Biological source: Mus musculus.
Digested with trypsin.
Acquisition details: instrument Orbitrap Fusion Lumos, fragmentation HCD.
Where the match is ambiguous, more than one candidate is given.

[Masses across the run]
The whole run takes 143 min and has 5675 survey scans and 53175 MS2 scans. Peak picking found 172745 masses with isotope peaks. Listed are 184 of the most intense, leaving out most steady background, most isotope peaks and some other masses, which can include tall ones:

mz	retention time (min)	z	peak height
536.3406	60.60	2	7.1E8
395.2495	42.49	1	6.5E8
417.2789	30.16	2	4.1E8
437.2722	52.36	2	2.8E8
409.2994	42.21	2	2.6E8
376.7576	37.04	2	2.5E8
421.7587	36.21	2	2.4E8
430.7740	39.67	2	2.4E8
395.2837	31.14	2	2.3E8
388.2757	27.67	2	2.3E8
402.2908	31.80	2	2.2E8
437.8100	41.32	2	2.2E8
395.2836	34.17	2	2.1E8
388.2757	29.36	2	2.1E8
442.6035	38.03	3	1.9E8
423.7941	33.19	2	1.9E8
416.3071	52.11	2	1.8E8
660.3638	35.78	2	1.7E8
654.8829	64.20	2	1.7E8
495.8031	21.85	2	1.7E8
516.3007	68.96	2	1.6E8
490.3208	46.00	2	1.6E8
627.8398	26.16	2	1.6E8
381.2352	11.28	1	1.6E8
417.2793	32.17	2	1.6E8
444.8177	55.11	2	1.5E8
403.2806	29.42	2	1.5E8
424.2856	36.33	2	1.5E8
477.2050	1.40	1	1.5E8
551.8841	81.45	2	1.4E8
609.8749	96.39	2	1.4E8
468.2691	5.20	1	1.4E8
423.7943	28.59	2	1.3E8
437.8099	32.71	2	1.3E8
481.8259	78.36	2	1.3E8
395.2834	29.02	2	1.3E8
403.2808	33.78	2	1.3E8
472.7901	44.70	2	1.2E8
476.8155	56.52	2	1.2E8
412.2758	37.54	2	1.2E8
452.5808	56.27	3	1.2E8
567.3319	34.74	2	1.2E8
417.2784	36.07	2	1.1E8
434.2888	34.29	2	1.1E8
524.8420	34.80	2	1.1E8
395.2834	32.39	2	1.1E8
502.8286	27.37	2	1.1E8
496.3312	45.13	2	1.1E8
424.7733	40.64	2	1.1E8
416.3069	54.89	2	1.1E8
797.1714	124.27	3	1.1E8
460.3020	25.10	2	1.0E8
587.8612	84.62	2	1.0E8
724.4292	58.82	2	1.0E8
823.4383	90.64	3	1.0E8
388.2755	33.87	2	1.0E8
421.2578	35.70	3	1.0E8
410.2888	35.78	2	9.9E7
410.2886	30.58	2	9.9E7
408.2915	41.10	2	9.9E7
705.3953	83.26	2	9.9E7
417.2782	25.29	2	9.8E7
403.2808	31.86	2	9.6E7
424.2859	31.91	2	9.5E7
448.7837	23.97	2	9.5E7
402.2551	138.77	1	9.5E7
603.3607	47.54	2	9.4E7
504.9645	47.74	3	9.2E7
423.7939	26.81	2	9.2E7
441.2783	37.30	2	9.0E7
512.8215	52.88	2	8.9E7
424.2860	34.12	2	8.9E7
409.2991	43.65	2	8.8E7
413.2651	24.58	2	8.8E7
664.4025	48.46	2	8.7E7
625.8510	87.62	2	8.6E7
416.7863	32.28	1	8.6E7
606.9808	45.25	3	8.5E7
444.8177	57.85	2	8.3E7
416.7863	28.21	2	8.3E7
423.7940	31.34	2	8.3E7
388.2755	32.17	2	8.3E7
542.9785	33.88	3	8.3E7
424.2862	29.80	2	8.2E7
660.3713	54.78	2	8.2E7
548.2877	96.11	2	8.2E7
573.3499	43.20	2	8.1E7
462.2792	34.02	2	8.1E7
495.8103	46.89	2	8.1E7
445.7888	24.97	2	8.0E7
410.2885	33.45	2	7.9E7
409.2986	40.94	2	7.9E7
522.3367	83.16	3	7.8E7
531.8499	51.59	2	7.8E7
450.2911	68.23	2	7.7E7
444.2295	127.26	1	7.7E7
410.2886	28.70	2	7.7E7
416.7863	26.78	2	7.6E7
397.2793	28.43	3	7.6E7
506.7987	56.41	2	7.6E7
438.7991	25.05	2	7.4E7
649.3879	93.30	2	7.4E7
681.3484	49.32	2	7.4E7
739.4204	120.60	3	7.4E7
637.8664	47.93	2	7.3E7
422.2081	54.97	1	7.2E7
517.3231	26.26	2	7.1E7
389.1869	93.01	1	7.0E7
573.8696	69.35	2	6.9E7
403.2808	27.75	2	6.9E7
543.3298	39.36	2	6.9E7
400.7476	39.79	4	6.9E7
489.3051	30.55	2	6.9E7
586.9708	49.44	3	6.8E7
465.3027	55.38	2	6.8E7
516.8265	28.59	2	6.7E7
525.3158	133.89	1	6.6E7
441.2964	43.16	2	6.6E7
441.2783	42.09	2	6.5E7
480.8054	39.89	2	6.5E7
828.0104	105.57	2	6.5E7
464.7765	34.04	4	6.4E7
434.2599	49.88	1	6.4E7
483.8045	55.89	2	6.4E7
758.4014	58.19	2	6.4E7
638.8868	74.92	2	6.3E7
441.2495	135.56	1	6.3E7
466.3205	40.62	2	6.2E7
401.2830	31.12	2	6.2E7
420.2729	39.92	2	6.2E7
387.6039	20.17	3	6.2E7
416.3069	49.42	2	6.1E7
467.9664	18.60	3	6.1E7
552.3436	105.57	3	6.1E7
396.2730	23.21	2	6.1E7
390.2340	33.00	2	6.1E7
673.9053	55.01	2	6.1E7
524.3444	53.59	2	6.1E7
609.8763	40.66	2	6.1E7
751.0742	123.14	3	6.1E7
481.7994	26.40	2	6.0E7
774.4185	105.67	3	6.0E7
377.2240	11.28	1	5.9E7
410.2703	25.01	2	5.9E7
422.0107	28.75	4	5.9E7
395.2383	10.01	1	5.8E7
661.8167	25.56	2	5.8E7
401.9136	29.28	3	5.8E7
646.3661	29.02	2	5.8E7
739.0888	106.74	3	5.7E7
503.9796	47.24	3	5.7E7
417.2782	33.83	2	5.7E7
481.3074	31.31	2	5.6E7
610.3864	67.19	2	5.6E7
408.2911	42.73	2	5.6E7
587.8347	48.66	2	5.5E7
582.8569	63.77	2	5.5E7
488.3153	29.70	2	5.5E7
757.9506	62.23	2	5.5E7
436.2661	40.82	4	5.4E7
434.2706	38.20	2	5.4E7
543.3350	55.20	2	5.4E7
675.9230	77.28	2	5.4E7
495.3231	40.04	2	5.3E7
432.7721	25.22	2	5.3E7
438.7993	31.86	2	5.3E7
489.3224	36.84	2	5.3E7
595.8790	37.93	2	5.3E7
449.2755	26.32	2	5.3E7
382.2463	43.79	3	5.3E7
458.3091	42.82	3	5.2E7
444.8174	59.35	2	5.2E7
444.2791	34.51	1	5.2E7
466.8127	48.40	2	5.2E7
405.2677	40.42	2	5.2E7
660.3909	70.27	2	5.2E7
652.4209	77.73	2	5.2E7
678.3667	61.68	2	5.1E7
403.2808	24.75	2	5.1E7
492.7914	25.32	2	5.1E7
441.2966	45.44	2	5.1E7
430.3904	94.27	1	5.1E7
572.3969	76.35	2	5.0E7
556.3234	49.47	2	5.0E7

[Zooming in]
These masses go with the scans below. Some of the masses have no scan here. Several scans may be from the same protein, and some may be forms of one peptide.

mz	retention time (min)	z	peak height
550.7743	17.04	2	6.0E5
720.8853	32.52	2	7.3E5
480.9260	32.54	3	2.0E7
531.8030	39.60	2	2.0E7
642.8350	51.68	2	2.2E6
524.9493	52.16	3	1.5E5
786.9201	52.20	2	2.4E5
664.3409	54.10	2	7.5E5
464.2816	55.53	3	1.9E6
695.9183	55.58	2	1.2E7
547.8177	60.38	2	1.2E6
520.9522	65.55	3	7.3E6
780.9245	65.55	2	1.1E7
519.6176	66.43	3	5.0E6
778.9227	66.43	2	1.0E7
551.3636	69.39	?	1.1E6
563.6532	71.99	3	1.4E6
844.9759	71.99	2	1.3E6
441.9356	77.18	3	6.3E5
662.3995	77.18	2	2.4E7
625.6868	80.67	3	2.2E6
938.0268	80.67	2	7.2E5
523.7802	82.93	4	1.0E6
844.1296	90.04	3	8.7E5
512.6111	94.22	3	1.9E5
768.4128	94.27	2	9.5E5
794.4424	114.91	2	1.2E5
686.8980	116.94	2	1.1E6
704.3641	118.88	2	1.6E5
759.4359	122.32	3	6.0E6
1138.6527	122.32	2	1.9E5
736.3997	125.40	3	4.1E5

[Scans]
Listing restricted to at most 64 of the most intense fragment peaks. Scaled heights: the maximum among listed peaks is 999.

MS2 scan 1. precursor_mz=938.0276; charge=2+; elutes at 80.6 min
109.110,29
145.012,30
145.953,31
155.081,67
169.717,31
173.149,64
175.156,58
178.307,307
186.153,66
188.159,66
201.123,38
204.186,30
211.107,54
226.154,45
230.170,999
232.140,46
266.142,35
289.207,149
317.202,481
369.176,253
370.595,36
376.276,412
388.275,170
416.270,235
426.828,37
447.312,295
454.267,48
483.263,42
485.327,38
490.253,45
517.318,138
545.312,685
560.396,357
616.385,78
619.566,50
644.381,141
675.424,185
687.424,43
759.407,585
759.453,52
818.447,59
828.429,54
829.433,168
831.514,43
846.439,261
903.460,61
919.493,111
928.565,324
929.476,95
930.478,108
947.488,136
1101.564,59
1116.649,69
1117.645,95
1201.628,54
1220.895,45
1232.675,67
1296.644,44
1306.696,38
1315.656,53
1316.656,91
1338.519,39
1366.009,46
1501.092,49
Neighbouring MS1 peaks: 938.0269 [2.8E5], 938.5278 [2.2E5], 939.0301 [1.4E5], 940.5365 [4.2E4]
Leading candidate: [TMT6plex]-SVEVDSTPGVDLAK[TMT6plex] (almost certain)
Source protein: Keratin, type I cytoskeletal 19 (Krt19, P19001) (or a close relative)
Fragment annotation:
155.081,int. PG
230.170,cleaved tag
289.207,a1
317.202,b1
369.176,int. PGVD
376.276,y1
388.275,a2
416.270,b2
447.312,y2
517.318,a3
545.312,b3
560.396,y3
616.385,a4
644.381,b4
675.424,y4
759.407,b5
818.447,a6
828.429,b6-H2O
831.514,y6
846.439,b6
919.493,a7
928.565,y7
929.476,b7-H2O
930.478,b7-H2O iso1
947.488,b7
1101.564,b9
1116.649,y9
1117.645,y9 iso1
1315.656,b11

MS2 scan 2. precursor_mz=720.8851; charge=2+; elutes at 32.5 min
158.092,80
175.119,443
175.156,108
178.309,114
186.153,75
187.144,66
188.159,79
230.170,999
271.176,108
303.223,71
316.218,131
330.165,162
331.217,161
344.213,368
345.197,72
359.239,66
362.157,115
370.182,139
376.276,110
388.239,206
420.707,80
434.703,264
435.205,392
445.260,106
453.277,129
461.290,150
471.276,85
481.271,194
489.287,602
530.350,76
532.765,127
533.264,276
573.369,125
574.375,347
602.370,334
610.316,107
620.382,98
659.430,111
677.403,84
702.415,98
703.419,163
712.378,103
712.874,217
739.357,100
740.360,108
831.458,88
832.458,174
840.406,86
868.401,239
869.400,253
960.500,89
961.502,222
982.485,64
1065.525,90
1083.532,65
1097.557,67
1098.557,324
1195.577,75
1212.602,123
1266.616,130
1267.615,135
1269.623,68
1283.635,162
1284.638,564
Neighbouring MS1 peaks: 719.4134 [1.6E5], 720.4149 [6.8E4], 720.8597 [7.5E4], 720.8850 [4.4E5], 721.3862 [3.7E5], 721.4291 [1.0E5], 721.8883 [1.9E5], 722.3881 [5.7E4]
Leading candidate: [TMT6plex]-NHEEEITALR (almost certain)
Source protein: Keratin, type I cytoskeletal 19 (Krt19, P19001) (or a close relative)
Fragment annotation:
158.092,y1-NH3
175.119,y1
230.170,cleaved tag
271.176,y2-NH3
316.218,a1
344.213,b1
359.239,y3
434.703,b5++
453.277,a2
481.271,b2
532.765,b7-H2O++
573.369,y5
610.316,b3
702.415,y6
712.378,p-NH3++
739.357,b4
831.458,y7
840.406,a5
868.401,b5
869.400,b5 iso1
960.500,y8
1097.557,y9

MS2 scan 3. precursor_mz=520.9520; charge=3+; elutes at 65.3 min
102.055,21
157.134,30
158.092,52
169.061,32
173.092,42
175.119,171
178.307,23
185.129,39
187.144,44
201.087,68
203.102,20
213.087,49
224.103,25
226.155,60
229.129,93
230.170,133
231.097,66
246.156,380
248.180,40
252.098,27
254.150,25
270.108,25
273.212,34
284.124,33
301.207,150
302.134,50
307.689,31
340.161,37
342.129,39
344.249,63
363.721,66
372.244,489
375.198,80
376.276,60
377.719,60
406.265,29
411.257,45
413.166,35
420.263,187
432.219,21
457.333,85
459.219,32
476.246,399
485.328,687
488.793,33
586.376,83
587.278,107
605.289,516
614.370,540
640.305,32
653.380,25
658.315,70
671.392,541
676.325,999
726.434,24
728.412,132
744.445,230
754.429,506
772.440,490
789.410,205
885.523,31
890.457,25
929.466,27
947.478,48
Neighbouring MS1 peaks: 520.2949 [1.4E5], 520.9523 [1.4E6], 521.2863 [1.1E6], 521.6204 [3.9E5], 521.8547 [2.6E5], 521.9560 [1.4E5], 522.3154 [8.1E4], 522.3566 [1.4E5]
Leading candidate: [TMT6plex]-AALEGTLAETEAR (almost certain)
Source protein: Keratin, type I cytoskeletal 19 (Krt19, P19001) (or a close relative)
Fragment annotation:
102.055,immonium E
157.134,int. AL-CO
158.092,y1-NH3
173.092,int. AE-CO
175.119,y1
185.129,int. AL
201.087,int. AE
203.102,int. ET-CO
213.087,int. ET-H2O
229.129,y2-NH3
230.170,cleaved tag
231.097,int. ET
246.156,y2
273.212,a1
284.124,int. AET-H2O
301.207,b1
302.134,int. AET
344.249,a2
372.244,b2
375.198,y3
457.333,a3
459.219,y4-NH3
476.246,y4
485.328,b3
586.376,a4
587.278,y5-H2O
605.289,y5
614.370,b4
653.380,b5-H2O
658.315,y6-H2O
671.392,b5
676.325,y6
744.445,a6
754.429,b6-H2O
772.440,b6
789.410,y7
885.523,b7
890.457,y8
929.466,y9-H2O
947.478,y9

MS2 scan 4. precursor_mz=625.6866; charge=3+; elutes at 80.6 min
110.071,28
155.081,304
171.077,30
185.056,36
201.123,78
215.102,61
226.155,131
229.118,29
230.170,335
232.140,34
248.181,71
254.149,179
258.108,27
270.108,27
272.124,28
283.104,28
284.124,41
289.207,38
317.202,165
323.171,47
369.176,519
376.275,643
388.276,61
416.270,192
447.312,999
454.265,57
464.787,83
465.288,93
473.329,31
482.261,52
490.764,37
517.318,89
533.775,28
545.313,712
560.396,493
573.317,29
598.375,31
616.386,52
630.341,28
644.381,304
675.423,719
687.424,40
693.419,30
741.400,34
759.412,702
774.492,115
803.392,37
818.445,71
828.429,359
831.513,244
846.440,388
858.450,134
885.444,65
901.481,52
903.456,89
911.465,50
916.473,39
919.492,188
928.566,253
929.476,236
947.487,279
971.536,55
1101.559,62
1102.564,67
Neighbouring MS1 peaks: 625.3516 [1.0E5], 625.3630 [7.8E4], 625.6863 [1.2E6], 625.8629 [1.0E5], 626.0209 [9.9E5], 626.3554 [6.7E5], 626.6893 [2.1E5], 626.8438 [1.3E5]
Same neutral mass as scan 1, at another charge and at about the same time. Shared peaks include that scan's b7, b9, y1, y2, y3, y4, y6 and y7.
Leading candidate: [TMT6plex]-SVEVDSTPGVDLAK[TMT6plex] (almost certain)
Source protein: Keratin, type I cytoskeletal 19 (Krt19, P19001) (or a close relative)
Fragment annotation:
155.081,int. PG
201.123,int. VE-CO
215.102,int. VD
229.118,int. VE
230.170,cleaved tag
254.149,int. PGV
272.124,int. GVD
289.207,a1
317.202,b1
369.176,int. PGVD
376.275,y1
388.276,a2
416.270,b2
447.312,y2
464.787,y7++
465.288,y7++ iso1
482.261,int. PGVDL
517.318,a3
545.313,b3
560.396,y3
616.386,a4
644.381,b4
675.423,y4
741.400,b5-H2O
759.412,b5
774.492,y5
818.445,a6
828.429,b6-H2O
831.513,y6
846.440,b6
919.492,a7
928.566,y7
929.476,b7-H2O
947.487,b7
1101.559,b9
1102.564,b9 iso1

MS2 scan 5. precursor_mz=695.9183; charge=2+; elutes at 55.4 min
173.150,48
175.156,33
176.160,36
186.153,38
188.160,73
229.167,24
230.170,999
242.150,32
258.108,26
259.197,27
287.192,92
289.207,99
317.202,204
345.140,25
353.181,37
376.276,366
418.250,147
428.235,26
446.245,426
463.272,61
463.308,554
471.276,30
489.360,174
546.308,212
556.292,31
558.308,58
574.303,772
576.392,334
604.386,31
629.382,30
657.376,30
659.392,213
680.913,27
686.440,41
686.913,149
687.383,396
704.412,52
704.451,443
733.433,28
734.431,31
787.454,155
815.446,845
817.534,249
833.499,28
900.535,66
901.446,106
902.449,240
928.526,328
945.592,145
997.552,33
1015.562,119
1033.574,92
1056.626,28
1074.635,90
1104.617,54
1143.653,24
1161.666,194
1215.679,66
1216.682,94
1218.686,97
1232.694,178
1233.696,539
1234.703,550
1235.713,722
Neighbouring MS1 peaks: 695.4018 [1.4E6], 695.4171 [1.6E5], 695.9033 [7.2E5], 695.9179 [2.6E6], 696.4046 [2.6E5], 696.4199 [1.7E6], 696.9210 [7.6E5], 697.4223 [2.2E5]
Leading candidate: [TMT6plex]-SEQIQISK[TMT6plex] (almost certain)
Source protein: Keratin, type I cytoskeletal 19 (Krt19, P19001) (or a close relative)
Fragment annotation:
230.170,cleaved tag
242.150,int. QI
258.108,int. EQ
289.207,a1
317.202,b1
376.276,y1
418.250,a2
428.235,b2-H2O
446.245,b2
463.308,y2
546.308,a3
556.292,b3-H2O
574.303,b3
576.392,y3
659.392,a4
686.440,y4-H2O
686.913,p-H2O++
687.383,b4
704.451,y4
787.454,a5
815.446,b5
817.534,y5
900.535,a6
928.526,b6
945.592,y6
997.552,b7-H2O
1015.562,b7
1056.626,y7-H2O
1074.635,y7

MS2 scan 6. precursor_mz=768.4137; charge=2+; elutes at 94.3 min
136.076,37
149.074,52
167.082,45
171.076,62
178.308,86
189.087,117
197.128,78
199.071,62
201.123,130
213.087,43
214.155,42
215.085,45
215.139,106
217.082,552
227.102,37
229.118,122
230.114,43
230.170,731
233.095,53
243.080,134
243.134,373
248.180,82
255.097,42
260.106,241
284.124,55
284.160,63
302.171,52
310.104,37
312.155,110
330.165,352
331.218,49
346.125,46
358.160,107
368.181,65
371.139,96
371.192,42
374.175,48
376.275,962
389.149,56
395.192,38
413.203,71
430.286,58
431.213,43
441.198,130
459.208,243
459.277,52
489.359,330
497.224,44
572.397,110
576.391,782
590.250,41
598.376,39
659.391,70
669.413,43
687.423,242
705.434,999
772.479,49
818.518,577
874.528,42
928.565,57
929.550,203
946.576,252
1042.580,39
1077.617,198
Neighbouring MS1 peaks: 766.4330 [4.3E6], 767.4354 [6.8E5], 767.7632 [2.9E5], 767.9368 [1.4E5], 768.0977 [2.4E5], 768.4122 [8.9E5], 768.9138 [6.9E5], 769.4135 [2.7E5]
Leading candidate: TDLEMQIESLK[TMT6plex] (almost certain)
Source protein: Keratin, type I cytoskeletal 19 (Krt19, P19001) (or a close relative)
Fragment annotation:
189.087,a2
199.071,b2-H2O
201.123,int. SL
215.139,int. LE-CO
217.082,b2
229.118,int. DL
230.170,cleaved tag
243.134,int. LE
260.106,int. MQ
302.171,a3
312.155,b3-H2O
330.165,b3
358.160,int. DLE
371.139,int. EMQ-H2O
371.192,int. QIE
374.175,int. LEM
376.275,y1
389.149,int. EMQ
431.213,a4
441.198,b4-H2O
459.208,b4
489.359,y2
576.391,y3
590.250,b5
687.423,y4-H2O
705.434,y4
818.518,y5
928.565,y6-H2O
929.550,y6-NH3
946.576,y6
1077.617,y7

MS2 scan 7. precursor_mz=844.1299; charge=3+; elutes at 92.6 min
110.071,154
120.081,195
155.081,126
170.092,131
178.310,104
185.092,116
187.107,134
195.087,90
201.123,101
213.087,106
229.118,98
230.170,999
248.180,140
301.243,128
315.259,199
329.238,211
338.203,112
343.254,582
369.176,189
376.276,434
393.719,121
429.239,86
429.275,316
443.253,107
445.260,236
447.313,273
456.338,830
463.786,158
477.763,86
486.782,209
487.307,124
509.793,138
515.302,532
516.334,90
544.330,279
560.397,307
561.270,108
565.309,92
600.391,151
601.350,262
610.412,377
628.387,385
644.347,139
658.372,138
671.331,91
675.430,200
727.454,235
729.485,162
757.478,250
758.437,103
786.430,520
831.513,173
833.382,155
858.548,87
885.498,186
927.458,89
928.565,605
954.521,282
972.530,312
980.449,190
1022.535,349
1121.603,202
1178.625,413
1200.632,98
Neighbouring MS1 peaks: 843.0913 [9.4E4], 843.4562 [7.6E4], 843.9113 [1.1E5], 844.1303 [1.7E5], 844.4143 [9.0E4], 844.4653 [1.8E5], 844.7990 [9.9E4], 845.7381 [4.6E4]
Relative to scan 1, this peptide measures about 655.33 Da heavier. Shared peaks include that scan's y1, y2, y3, y4, y6 and y7. Shifted by that mass: that scan's b1 to 972.530 (b8 here), b3 to 1200.632 (b10 here).
Leading candidate: [TMT6plex]-SQVGGQVSVEVDSTPGVDLAK[TMT6plex] (almost certain)
Source protein: Keratin, type I cytoskeletal 19 (Krt19, P19001) (or a close relative)
Fragment annotation:
230.170,cleaved tag
369.176,int. PGVD
376.276,y1
445.260,b2
447.313,y2
516.334,a3
544.330,b3
560.397,y3
601.350,b4
658.372,b5
675.430,y4
758.437,a6
786.430,b6
831.513,y6
885.498,b7
928.565,y7
954.521,b8-H2O
972.530,b8
1200.632,b10

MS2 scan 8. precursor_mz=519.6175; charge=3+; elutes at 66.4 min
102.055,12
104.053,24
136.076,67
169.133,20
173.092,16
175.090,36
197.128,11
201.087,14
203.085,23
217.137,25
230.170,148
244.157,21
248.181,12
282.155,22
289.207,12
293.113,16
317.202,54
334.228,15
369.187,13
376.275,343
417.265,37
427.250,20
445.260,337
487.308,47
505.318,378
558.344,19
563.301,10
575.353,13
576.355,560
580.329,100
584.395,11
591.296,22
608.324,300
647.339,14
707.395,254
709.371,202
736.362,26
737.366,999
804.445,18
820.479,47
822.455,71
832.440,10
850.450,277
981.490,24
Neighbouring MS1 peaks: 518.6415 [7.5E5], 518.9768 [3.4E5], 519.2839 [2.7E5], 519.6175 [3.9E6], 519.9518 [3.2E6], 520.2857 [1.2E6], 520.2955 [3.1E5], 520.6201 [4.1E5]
Leading candidate: [TMT6plex]-SQYEIMAEK[TMT6plex] (almost certain)
Source protein: Keratin, type I cytoskeletal 19 (Krt19, P19001) (or a close relative)
Fragment annotation:
102.055,immonium E
104.053,immonium M
136.076,immonium Y
173.092,int. AE-CO
175.090,int. MA-CO
201.087,int. AE
203.085,int. MA
230.170,cleaved tag
244.157,y2-H2O++
289.207,a1
293.113,int. YE
317.202,b1
376.275,y1
417.265,a2
427.250,b2-H2O
445.260,b2
487.308,y2-H2O
505.318,y2
558.344,y3-H2O
576.355,y3
580.329,a3
591.296,b3-NH3
608.324,b3
707.395,y4
709.371,a4
737.366,b4
820.479,y5
822.455,a5
832.440,b5-H2O
850.450,b5
981.490,b6

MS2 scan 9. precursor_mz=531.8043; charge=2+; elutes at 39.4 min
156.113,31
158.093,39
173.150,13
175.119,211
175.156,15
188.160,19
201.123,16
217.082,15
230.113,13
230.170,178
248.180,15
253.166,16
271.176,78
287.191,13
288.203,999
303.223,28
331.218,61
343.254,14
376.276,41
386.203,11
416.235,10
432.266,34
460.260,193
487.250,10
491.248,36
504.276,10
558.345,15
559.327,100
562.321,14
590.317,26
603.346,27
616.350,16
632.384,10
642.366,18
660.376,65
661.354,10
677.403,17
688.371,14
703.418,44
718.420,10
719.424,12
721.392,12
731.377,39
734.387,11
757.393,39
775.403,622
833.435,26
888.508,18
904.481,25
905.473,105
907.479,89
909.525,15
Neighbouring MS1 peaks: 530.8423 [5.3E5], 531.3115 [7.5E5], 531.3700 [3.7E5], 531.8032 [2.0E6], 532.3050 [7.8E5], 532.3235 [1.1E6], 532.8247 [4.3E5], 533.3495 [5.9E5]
Leading candidate: [TMT6plex]-TEVTDLR (almost certain)
Source protein: Keratin, type I cytoskeletal 19 (Krt19, P19001) (or a close relative)
Fragment annotation:
158.093,y1-NH3
175.119,y1
201.123,int. VT
217.082,int. TD
230.170,cleaved tag
271.176,y2-NH3
288.203,y2
303.223,a1
331.218,b1
386.203,y3-NH3
432.266,a2
460.260,b2
487.250,y4-NH3
504.276,y4
559.327,b3
603.346,y5
632.384,a4
642.366,b4-H2O
660.376,b4
757.393,b5-H2O
775.403,b5

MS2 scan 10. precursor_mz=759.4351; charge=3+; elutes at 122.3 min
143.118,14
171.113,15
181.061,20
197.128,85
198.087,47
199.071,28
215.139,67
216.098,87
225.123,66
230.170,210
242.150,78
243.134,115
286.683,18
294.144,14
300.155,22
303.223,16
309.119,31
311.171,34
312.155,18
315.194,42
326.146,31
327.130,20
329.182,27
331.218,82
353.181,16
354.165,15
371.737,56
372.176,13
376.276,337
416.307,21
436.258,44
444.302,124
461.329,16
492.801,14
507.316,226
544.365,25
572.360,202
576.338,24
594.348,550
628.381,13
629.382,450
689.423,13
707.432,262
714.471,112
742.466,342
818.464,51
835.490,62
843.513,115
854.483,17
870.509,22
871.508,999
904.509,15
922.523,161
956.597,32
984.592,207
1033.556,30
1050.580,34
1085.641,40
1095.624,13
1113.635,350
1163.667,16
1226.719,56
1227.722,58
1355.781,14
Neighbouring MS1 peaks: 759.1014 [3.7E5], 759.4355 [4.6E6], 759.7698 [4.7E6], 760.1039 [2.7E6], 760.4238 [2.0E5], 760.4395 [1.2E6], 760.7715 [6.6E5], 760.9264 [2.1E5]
Leading candidate: [TMT6plex]-TLQGLEIELQSQLSMK[TMT6plex] (highly likely) / [TMT6plex]-TIQGLEIELQSQLSMK[TMT6plex] (less likely)
Leucine and isoleucine cannot be told apart here.
Source protein: Keratin, type I cytoskeletal 19 (Krt19, P19001) (or a close relative)
Fragment annotation, taking the likeliest candidate:
143.118,int. GL-CO
171.113,int. GL
198.087,int. QS-H2O
215.139,int. LE-CO
216.098,int. QS
225.123,int. LE-H2O
230.170,cleaved tag
242.150,int. LQ
243.134,int. LE
300.155,int. GLE
303.223,a1
311.171,int. LQS-H2O
329.182,int. LQS
331.218,b1
354.165,int. EIE-H2O
372.176,int. EIE
376.276,y1
416.307,a2
444.302,b2
507.316,y2
544.365,a3
572.360,b3
576.338,y3-H2O
594.348,y3
629.382,b4
689.423,y4-H2O
707.432,y4
714.471,a5
742.466,b5
818.464,y5-NH3
835.490,y5
843.513,a6
854.483,b6-NH3
871.508,b6
904.509,y6-H2O
922.523,y6
956.597,a7
984.592,b7
1033.556,y7-NH3
1050.580,y7
1085.641,a8
1095.624,b8-H2O
1113.635,b8
1163.667,y8
1226.719,b9
1227.722,b9 iso1

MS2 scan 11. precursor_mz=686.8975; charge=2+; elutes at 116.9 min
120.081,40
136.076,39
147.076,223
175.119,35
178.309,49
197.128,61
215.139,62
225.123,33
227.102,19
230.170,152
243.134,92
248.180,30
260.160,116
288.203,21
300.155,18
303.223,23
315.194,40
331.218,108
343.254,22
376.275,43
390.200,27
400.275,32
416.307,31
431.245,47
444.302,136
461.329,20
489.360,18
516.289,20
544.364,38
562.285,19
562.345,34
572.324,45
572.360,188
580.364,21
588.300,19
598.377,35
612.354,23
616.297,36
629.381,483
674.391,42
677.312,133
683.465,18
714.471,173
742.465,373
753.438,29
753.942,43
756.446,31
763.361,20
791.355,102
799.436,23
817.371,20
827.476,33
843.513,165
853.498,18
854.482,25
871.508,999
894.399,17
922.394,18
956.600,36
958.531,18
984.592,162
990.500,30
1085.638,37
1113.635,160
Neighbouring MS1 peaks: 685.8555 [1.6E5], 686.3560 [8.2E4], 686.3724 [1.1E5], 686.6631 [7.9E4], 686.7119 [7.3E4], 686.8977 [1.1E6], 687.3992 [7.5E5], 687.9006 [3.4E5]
Compared with scan 10, this peptide measures about 903.50 Da lighter. Recurring here: that scan's b1, b2, b3, b4, b5, b6, b7 and b8. Shifted by that mass: that scan's y7 to 147.076 (y1 here), y8 to 260.160 (y2 here).
Leading candidate: [TMT6plex]-TLQGLEIELQ (more likely than not) / [TMT6plex]-TIQGLEIELQ (less likely)
Leucine and isoleucine cannot be told apart here.
Source protein: Keratin, type I cytoskeletal 19 (Krt19, P19001) (or a close relative)
Fragment annotation, taking the likeliest candidate:
147.076,y1
230.170,cleaved tag
243.134,y2-NH3
260.160,y2
300.155,int. GLE
303.223,a1
331.218,b1
416.307,a2
444.302,b2
544.364,a3
572.360,b3
612.354,b4-NH3
629.381,b4
714.471,a5
742.465,b5
843.513,a6
853.498,b6-H2O
854.482,b6-NH3
871.508,b6
956.600,a7
984.592,b7
1085.638,a8
1113.635,b8

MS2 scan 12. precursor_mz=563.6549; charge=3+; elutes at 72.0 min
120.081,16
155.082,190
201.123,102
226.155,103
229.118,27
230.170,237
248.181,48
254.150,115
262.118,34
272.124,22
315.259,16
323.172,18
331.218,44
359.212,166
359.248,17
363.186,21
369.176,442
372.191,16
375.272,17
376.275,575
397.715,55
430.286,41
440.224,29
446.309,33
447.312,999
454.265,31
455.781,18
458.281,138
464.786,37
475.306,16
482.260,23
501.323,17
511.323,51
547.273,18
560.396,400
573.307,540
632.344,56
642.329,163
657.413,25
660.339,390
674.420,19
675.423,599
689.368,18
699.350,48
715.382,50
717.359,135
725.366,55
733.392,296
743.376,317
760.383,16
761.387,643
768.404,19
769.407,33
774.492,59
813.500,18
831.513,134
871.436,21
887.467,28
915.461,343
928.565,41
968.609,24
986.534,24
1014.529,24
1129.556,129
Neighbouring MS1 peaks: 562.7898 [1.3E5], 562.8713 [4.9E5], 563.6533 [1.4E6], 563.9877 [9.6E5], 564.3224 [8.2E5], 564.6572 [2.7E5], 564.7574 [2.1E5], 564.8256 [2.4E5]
Against scan 4, this peptide measures about 186.10 Da lighter. The peaks in common include that scan's y1, y2, y3, y4, y5, y6, y7 and y7++. Shifted by that mass: scan 4's b3 to 359.212 (b1 here), b4 to 458.281 (b2 here), b5 to 573.307 (b3 here), b6 to 660.339 (b4 here), b7 to 761.387 (b5 here).
Leading candidate: [TMT6plex]-EVDSTPGVDLAK[TMT6plex] (almost certain)
Source protein: Keratin, type I cytoskeletal 19 (Krt19, P19001) (or a close relative)
Fragment annotation:
155.082,int. PG
201.123,int. DL-CO
229.118,int. DL
230.170,cleaved tag
254.150,int. PGV
272.124,int. GVD
331.218,a1
359.212,b1
359.248,y1-NH3
369.176,int. PGVD
376.275,y1
430.286,a2
447.312,y2
455.781,y7-H2O++
458.281,b2
464.786,y7++
482.260,int. PGVDL
560.396,y3
573.307,b3
632.344,a4
642.329,b4-H2O
657.413,y4-H2O
660.339,b4
675.423,y4
733.392,a5
743.376,b5-H2O
761.387,b5
774.492,y5
813.500,y6-H2O
831.513,y6
887.467,a7
915.461,b7
928.565,y7
986.534,a8
1014.529,b8
1129.556,b9

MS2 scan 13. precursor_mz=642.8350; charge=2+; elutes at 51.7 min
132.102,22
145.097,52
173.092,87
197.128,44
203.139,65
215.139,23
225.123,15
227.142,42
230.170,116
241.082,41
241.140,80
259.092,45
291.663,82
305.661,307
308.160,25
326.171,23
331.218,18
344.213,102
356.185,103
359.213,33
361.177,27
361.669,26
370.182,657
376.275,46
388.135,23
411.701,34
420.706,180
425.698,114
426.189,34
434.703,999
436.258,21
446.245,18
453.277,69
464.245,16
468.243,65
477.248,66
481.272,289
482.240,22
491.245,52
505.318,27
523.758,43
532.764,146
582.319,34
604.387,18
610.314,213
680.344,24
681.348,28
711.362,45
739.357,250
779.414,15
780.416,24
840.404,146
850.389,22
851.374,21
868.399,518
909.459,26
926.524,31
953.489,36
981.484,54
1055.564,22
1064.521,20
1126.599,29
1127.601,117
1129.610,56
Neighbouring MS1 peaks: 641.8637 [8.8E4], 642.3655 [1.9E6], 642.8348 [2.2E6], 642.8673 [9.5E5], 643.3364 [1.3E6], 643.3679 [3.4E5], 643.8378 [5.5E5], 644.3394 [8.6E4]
Compared with scan 2, this peptide measures about 156.10 Da lighter. Shared peaks include that scan's b1, b2, b3, b4, b5 and b5++. Shifted by that mass: scan 2's y3 to 203.139 (y2 here).
Leading candidate: [TMT6plex]-NHEEEITAL (almost certain)
Source protein: Keratin, type I cytoskeletal 19 (Krt19, P19001) (or a close relative)
Fragment annotation:
132.102,y1
145.097,int. TA-CO
173.092,int. TA
197.128,int. IT-H2O
203.139,y2
215.139,int. IT
230.170,cleaved tag
241.082,int. EE-H2O
259.092,int. EE
344.213,b1
361.177,b4-H2O++
361.669,b4-NH3++
370.182,b4++
388.135,int. EEE
425.698,b5-H2O++
426.189,b5-NH3++
434.703,b5++
453.277,a2
464.245,b2-NH3
481.272,b2
482.240,b6-H2O++
491.245,b6++
532.764,b7-H2O++
582.319,a3
610.314,b3
711.362,a4
739.357,b4
840.404,a5
850.389,b5-H2O
851.374,b5-NH3
868.399,b5
953.489,a6
981.484,b6
1064.521,b7-H2O

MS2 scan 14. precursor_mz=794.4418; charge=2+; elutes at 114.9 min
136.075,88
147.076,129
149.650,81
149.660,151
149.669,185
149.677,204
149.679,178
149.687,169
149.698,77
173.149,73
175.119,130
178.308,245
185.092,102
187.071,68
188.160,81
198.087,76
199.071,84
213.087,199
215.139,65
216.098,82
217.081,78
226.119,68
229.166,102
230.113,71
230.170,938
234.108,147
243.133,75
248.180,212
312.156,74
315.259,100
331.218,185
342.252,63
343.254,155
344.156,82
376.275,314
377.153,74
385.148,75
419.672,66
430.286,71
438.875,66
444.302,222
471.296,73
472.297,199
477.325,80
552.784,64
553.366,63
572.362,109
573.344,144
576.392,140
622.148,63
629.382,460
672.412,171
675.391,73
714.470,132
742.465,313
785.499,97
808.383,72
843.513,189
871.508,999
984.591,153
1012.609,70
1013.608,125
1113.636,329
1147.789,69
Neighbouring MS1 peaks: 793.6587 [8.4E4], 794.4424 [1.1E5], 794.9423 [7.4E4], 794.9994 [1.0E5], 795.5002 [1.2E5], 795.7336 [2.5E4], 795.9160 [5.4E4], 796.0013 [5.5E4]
Relative to scan 10, the neutral mass is about 688.41 Da lighter. Recurring here: scan 10's b1, b2, b3, b4, b5, b6, b7 and b8. Shifted by that mass: scan 10's y5 to 147.076 (y1 here), y6 to 234.108 (y2 here).
Leading candidate: [TMT6plex]-TLQGLEIELQSQ (more likely than not) / [TMT6plex]-TIQGLEIELQSQ (less likely)
Leucine and isoleucine cannot be told apart here.
Source protein: Keratin, type I cytoskeletal 19 (Krt19, P19001) (or a close relative)
Fragment annotation, taking the likeliest candidate:
147.076,y1
216.098,y2-H2O
217.081,y2-NH3
230.170,cleaved tag
234.108,y2
331.218,b1
344.156,y3-H2O
444.302,b2
572.362,b3
629.382,b4
714.470,a5
742.465,b5
843.513,a6
871.508,b6
984.591,b7
1113.636,b8

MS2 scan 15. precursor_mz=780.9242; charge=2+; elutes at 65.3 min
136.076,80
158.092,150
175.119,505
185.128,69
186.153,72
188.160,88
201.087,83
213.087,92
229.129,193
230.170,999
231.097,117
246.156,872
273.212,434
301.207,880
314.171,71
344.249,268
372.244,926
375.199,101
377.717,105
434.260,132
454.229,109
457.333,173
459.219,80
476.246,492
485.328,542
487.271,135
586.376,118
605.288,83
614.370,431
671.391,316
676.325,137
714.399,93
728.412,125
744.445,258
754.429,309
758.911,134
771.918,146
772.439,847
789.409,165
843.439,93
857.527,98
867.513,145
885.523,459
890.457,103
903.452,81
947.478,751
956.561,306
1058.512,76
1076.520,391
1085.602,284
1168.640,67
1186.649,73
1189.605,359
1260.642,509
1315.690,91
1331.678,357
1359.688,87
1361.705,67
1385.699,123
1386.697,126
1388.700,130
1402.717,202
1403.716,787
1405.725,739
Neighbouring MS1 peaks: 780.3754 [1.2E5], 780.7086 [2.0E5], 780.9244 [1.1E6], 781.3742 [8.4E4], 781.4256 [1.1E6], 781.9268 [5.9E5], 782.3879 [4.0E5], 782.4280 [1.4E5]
Same neutral mass as scan 3, at another charge and at about the same time. Shared peaks include scan 3's y2, y3, y4, y5, y6, y7, y8 and y9.
Leading candidate: [TMT6plex]-AALEGTLAETEAR (almost certain)
Source protein: Keratin, type I cytoskeletal 19 (Krt19, P19001) (or a close relative)
Fragment annotation:
158.092,y1-NH3
175.119,y1
185.128,int. AL
201.087,int. AE
213.087,int. ET-H2O
229.129,y2-NH3
230.170,cleaved tag
231.097,int. ET
246.156,y2
273.212,a1
301.207,b1
314.171,int. ALE
344.249,a2
372.244,b2
375.199,y3
457.333,a3
459.219,y4-NH3
476.246,y4
485.328,b3
586.376,a4
605.288,y5
614.370,b4
671.391,b5
676.325,y6
744.445,a6
754.429,b6-H2O
771.918,p-H2O++
772.439,b6
789.409,y7
857.527,a7
867.513,b7-H2O
885.523,b7
890.457,y8
947.478,y9
956.561,b8
1058.512,y10-H2O
1076.520,y10
1085.602,b9
1168.640,b10-H2O
1186.649,b10
1189.605,y11
1260.642,y12
1315.690,b11

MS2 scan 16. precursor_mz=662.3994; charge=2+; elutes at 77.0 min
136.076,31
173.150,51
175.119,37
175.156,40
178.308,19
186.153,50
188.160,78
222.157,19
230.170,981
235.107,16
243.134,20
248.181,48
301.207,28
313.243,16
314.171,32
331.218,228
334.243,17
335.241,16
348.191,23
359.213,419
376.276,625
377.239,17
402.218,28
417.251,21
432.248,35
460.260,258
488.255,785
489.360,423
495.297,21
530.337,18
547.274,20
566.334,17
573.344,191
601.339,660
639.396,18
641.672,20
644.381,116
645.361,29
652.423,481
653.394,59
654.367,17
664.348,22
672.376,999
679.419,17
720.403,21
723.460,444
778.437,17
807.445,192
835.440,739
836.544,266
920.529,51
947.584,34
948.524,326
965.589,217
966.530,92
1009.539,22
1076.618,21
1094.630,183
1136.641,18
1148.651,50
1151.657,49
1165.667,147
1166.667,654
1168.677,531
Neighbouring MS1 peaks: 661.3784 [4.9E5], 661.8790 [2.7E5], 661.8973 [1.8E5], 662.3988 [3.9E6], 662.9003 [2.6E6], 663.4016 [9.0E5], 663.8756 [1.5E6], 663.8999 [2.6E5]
Leading candidate: [TMT6plex]-EELAYLK[TMT6plex] (almost certain)
Source protein: Keratin, type I cytoskeletal 19 (Krt19, P19001) (or a close relative)
Fragment annotation:
136.076,immonium Y
230.170,cleaved tag
235.107,int. AY
243.134,int. EL
314.171,int. ELA
331.218,a1
348.191,int. LAY
359.213,b1
376.276,y1
460.260,a2
488.255,b2
489.360,y2
573.344,a3
601.339,b3
644.381,a4
652.423,y3
653.394,p-H2O++
654.367,b4-H2O
672.376,b4
723.460,y4
807.445,a5
835.440,b5
836.544,y5
920.529,a6
947.584,y6-H2O
948.524,b6
965.589,y6

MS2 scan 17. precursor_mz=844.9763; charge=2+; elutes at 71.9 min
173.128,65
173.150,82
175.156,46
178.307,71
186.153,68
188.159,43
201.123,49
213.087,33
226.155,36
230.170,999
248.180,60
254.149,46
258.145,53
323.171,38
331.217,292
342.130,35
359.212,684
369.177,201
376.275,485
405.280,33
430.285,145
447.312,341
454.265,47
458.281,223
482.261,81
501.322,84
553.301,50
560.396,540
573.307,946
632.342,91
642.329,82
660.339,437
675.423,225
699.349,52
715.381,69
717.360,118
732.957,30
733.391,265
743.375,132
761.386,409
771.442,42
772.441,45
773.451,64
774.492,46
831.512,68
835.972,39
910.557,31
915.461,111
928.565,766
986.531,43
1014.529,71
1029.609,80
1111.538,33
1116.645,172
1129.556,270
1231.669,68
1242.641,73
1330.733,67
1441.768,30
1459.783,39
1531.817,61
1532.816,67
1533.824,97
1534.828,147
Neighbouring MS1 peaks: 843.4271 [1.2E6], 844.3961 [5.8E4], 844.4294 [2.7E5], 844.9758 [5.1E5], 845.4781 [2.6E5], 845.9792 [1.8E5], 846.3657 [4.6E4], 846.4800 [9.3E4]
Same neutral mass as scan 12, in a different charge state and at about the same time. The peaks in common include that scan's b9, y1, y2, y3, y4, y5, y6 and y7.
Leading candidate: [TMT6plex]-EVDSTPGVDLAK[TMT6plex] (almost certain)
Source protein: Keratin, type I cytoskeletal 19 (Krt19, P19001) (or a close relative)
Fragment annotation:
230.170,cleaved tag
254.149,int. PGV
331.217,a1
359.212,b1
369.177,int. PGVD
376.275,y1
430.285,a2
447.312,y2
458.281,b2
482.261,int. PGVDL
553.301,int. PGVDLA
560.396,y3
573.307,b3
632.342,a4
642.329,b4-H2O
660.339,b4
675.423,y4
733.391,a5
743.375,b5-H2O
761.386,b5
774.492,y5
831.512,y6
835.972,p-H2O++
910.557,y7-H2O
915.461,b7
928.565,y7
986.531,a8
1014.529,b8
1029.609,y8
1111.538,b9-H2O
1116.645,y9
1129.556,b9
1231.669,y10
1242.641,b10
1330.733,y11

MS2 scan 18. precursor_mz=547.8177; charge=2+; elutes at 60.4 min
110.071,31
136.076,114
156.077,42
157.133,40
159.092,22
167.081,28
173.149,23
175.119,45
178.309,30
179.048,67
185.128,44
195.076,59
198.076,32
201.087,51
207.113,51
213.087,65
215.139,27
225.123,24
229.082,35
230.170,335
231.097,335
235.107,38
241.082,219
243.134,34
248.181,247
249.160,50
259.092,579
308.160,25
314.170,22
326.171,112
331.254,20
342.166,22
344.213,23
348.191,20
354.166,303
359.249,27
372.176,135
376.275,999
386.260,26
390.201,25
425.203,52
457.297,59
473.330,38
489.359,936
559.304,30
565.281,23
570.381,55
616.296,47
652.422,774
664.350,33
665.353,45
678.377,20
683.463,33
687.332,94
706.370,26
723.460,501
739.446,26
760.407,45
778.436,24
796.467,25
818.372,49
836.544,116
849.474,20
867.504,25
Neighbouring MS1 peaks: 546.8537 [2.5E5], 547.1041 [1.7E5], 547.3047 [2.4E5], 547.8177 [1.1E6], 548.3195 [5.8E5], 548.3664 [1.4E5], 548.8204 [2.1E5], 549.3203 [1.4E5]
Compared with scan 16, this peptide measures about 229.16 Da lighter. Shared peaks include that scan's y1, y2, y3, y4 and y5. Shifted by that mass: scan 16's b2 to 259.092, b3 to 372.176.
Leading candidate: EELAYLK[TMT6plex] (almost certain)
Source protein: Keratin, type I cytoskeletal 19 (Krt19, P19001) (or a close relative)
Fragment annotation:
136.076,immonium Y
157.133,int. LA-CO
185.128,int. LA
207.113,int. AY-CO
215.139,int. EL-CO
225.123,int. EL-H2O
230.170,cleaved tag
231.097,a2
235.107,int. AY
241.082,b2-H2O
243.134,int. EL
259.092,b2
314.170,int. ELA
348.191,int. LAY
354.166,b3-H2O
359.249,y1-NH3
372.176,b3
376.275,y1
425.203,b4-H2O
489.359,y2
652.422,y3
723.460,y4
836.544,y5

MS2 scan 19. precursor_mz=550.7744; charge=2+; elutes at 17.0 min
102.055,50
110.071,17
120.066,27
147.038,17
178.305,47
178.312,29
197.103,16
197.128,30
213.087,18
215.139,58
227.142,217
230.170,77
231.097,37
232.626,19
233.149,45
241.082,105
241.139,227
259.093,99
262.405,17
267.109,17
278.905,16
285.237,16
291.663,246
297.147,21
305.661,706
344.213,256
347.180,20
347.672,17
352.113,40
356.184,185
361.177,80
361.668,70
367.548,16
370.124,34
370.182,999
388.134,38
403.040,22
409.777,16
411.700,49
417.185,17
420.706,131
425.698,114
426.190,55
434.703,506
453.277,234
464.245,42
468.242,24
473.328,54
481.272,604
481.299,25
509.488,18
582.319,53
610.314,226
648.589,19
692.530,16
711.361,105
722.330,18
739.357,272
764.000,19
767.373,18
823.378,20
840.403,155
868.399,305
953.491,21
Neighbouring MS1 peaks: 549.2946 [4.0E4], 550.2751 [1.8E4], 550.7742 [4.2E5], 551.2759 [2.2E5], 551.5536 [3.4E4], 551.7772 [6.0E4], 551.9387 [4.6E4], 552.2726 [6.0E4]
Compared with scan 13, the neutral mass is about 184.12 Da lighter. Shared peaks include scan 13's b1, b2, b3, b4, b4++, b5 and b5++.
Leading candidate: [TMT6plex]-NHEEEIT (almost certain)
Source protein: Keratin, type I cytoskeletal 19 (Krt19, P19001) (or a close relative)
Fragment annotation:
102.055,y1-H2O
110.071,immonium H
120.066,y1
215.139,y2-H2O
230.170,cleaved tag
231.097,int. EE-CO
233.149,y2
241.082,int. EE-H2O
259.093,int. EE
267.109,int. HE
344.213,b1
361.177,b4-H2O++
361.668,b4-NH3++
370.124,int. EEE-H2O
370.182,b4++
388.134,int. EEE
425.698,b5-H2O++
426.190,b5-NH3++
434.703,b5++
453.277,a2
464.245,b2-NH3
481.272,b2
582.319,a3
610.314,b3
711.361,a4
722.330,b4-NH3
739.357,b4
840.403,a5
868.399,b5

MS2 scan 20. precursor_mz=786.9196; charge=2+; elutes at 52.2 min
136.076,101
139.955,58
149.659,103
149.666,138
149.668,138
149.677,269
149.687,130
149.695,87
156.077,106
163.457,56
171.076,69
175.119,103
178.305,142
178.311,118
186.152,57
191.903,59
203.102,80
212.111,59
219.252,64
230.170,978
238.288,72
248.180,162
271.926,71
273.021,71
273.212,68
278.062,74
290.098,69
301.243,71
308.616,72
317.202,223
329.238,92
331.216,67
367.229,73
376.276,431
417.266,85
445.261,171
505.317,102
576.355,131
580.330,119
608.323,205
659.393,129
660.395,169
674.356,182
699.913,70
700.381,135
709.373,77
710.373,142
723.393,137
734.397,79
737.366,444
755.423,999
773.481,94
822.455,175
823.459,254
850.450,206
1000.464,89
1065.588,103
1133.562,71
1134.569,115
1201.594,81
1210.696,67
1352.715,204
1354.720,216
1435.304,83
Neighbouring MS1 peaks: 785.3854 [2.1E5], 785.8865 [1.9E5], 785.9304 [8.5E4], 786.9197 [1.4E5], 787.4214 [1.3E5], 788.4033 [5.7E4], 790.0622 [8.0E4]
Against scan 8, this peptide measures about 15.99 Da heavier. The peaks in common include that scan's b1, b2, b3, b4, b5, y1, y2 and y3. Shifted by that mass: that scan's y4 to 723.393.
Leading candidate: [TMT6plex]-SQYEIM[Oxidation]AEK[TMT6plex] (almost certain)
Source protein: Keratin, type I cytoskeletal 19 (Krt19, P19001) (or a close relative)
Fragment annotation:
136.076,immonium Y
230.170,cleaved tag
317.202,b1
376.276,y1
417.266,a2
445.261,b2
505.317,y2
576.355,y3
580.330,a3
608.323,b3
659.393,y4-CH4SO
709.373,a4
723.393,y4
737.366,b4
822.455,a5
850.450,b5
1133.562,b8-CH4SO

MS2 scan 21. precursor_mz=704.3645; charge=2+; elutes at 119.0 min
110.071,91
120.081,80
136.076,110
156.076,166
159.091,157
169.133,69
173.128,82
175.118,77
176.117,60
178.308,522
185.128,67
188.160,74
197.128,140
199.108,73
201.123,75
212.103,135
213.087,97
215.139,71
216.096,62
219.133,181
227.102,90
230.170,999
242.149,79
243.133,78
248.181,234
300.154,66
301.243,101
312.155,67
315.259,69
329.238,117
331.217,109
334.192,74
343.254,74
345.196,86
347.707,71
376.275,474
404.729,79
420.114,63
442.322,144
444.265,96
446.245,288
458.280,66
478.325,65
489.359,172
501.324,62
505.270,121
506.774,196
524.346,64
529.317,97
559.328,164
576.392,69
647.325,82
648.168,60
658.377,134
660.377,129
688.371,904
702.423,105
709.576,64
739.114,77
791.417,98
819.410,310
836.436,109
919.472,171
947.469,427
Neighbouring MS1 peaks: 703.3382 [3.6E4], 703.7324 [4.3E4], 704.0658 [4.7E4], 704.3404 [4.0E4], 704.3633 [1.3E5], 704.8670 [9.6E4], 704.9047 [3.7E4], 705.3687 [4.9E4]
Leading candidate: [TMT6plex]-TDLEMQIESL (almost certain)
Source protein: Keratin, type I cytoskeletal 19 (Krt19, P19001) (or a close relative)
Fragment annotation:
201.123,y2-H2O
219.133,y2
230.170,cleaved tag
331.217,b1
446.245,b2
559.328,b3
660.377,a4
688.371,b4
791.417,a5
819.410,b5
919.472,a6
947.469,b6

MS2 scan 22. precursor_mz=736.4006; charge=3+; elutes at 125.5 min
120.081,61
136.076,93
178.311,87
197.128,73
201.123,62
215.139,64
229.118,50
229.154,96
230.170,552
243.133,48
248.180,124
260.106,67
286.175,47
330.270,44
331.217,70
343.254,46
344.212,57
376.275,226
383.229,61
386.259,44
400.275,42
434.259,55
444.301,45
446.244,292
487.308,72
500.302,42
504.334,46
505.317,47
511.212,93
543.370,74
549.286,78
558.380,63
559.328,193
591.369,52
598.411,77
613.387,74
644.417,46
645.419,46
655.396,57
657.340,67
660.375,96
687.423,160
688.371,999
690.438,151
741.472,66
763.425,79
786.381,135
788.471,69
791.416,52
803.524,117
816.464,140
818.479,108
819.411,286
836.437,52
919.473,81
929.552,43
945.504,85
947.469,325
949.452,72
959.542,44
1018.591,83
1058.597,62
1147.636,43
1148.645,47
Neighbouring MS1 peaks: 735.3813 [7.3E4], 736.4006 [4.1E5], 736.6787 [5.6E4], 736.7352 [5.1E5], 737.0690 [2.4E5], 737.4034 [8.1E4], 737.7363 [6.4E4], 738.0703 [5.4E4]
Compared with scan 21, the neutral mass is about 799.47 Da heavier. The peaks in common include that scan's b1, b2, b3, b4, b5 and b6. Moved by the same mass: scan 21's y2 to 1018.591 (y7 here).
Leading candidate: [TMT6plex]-TDLEMQIESLK[TMT6plex]EELA (almost certain)
Source protein: Keratin, type I cytoskeletal 19 (Krt19, P19001) (or a close relative)
Fragment annotation:
230.170,cleaved tag
331.217,b1
446.244,b2
558.380,int. SLK[TMT6plex]
559.328,b3
660.375,a4
687.423,int. ESLK[TMT6plex]
688.371,b4
791.416,a5
818.479,y5
819.411,b5
919.473,a6
947.469,b6
1018.591,y7
1147.636,y8
1148.645,y8 iso1

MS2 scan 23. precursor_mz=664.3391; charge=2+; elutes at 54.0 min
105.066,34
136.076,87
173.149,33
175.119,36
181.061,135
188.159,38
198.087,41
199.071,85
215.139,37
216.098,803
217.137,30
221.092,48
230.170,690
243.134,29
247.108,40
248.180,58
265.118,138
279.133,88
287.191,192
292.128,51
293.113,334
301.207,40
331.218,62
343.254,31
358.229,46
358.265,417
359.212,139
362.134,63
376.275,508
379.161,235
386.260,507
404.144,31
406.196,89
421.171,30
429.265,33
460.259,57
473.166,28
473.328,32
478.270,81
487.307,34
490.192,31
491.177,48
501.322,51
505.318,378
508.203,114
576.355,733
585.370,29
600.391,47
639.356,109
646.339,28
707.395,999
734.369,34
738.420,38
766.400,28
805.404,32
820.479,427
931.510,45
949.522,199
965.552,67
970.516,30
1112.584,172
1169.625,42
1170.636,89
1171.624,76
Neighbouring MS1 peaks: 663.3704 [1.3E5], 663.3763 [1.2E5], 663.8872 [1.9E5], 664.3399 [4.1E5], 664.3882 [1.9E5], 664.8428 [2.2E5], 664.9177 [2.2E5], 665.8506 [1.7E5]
Relative to scan 8, the neutral mass is about 229.17 Da lighter. Shared peaks include scan 8's y1, y2, y3, y4 and y5. Shifted by that mass: that scan's b2 to 216.098, b3 to 379.161, b4 to 508.203.
Leading candidate: SQYEIMAEK[TMT6plex] (almost certain)
Source protein: Keratin, type I cytoskeletal 19 (Krt19, P19001) (or a close relative)
Fragment annotation:
136.076,immonium Y
198.087,b2-H2O
199.071,b2-NH3
215.139,int. EI-CO
216.098,b2
230.170,cleaved tag
243.134,int. EI
265.118,int. YE-CO
292.128,int. QY
293.113,int. YE
358.265,y1-H2O
362.134,b3-NH3
376.275,y1
379.161,b3
406.196,int. YEI
421.171,int. QYE
487.307,y2-H2O
490.192,b4-H2O
491.177,b4-NH3
505.318,y2
508.203,b4
576.355,y3
707.395,y4
820.479,y5
931.510,y6-H2O
949.522,y6
1112.584,y7

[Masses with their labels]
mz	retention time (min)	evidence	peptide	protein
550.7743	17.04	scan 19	[TMT6plex]-NHEEEIT	Krt19 (or a close relative)
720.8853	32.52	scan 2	[TMT6plex]-NHEEEITALR	Krt19 (or a close relative)
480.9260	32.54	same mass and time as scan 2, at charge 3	[TMT6plex]-NHEEEITALR	Krt19 (or a close relative)
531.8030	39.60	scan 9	[TMT6plex]-TEVTDLR	Krt19 (or a close relative)
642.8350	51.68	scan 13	[TMT6plex]-NHEEEITAL	Krt19 (or a close relative)
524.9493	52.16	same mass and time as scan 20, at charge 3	[TMT6plex]-SQYEIM[Oxidation]AEK[TMT6plex]	Krt19 (or a close relative)
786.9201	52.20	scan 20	[TMT6plex]-SQYEIM[Oxidation]AEK[TMT6plex]	Krt19 (or a close relative)
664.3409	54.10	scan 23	SQYEIMAEK[TMT6plex]	Krt19 (or a close relative)
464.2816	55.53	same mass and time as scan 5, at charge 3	[TMT6plex]-SEQIQISK[TMT6plex]	Krt19 (or a close relative)
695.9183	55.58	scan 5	[TMT6plex]-SEQIQISK[TMT6plex]	Krt19 (or a close relative)
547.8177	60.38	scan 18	EELAYLK[TMT6plex]	Krt19 (or a close relative)
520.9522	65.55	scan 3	[TMT6plex]-AALEGTLAETEAR	Krt19 (or a close relative)
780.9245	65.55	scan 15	[TMT6plex]-AALEGTLAETEAR	Krt19 (or a close relative)
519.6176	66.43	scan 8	[TMT6plex]-SQYEIMAEK[TMT6plex]	Krt19 (or a close relative)
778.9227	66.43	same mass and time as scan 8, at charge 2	[TMT6plex]-SQYEIMAEK[TMT6plex]	Krt19 (or a close relative)
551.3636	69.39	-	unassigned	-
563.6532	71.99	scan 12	[TMT6plex]-EVDSTPGVDLAK[TMT6plex]	Krt19 (or a close relative)
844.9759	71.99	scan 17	[TMT6plex]-EVDSTPGVDLAK[TMT6plex]	Krt19 (or a close relative)
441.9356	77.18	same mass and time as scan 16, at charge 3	[TMT6plex]-EELAYLK[TMT6plex]	Krt19 (or a close relative)
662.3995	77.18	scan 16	[TMT6plex]-EELAYLK[TMT6plex]	Krt19 (or a close relative)
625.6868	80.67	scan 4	[TMT6plex]-SVEVDSTPGVDLAK[TMT6plex]	Krt19 (or a close relative)
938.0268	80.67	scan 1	[TMT6plex]-SVEVDSTPGVDLAK[TMT6plex]	Krt19 (or a close relative)
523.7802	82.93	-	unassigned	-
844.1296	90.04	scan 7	[TMT6plex]-SQVGGQVSVEVDSTPGVDLAK[TMT6plex]	Krt19 (or a close relative)
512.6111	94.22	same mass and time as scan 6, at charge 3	TDLEMQIESLK[TMT6plex]	Krt19 (or a close relative)
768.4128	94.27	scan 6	TDLEMQIESLK[TMT6plex]	Krt19 (or a close relative)
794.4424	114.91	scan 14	[TMT6plex]-TLQGLEIELQSQ (I or L uncertain)	Krt19 (or a close relative)
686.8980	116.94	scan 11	[TMT6plex]-TLQGLEIELQ (I or L uncertain)	Krt19 (or a close relative)
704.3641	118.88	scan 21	[TMT6plex]-TDLEMQIESL	Krt19 (or a close relative)
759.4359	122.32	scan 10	[TMT6plex]-TLQGLEIELQSQLSMK[TMT6plex]	Krt19 (or a close relative)
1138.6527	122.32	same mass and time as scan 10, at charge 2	[TMT6plex]-TLQGLEIELQSQLSMK[TMT6plex]	Krt19 (or a close relative)
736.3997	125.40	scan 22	[TMT6plex]-TDLEMQIESLK[TMT6plex]EELA	Krt19 (or a close relative)

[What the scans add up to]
- Scans 1, 2, 3, 4, 5, 6, 7, 8, 9, 10, 11, 12, 13, 14, 15, 16, 17, 18, 19, 20, 21, 22 and 23: 17 peptides of Keratin, type I cytoskeletal 19 (Krt19, P19001). These scans cover residues 201-218, 220-250, 257-265, 289-303 and 305-333 of its 403 residues. 5 of the peptides could also come from a close relative.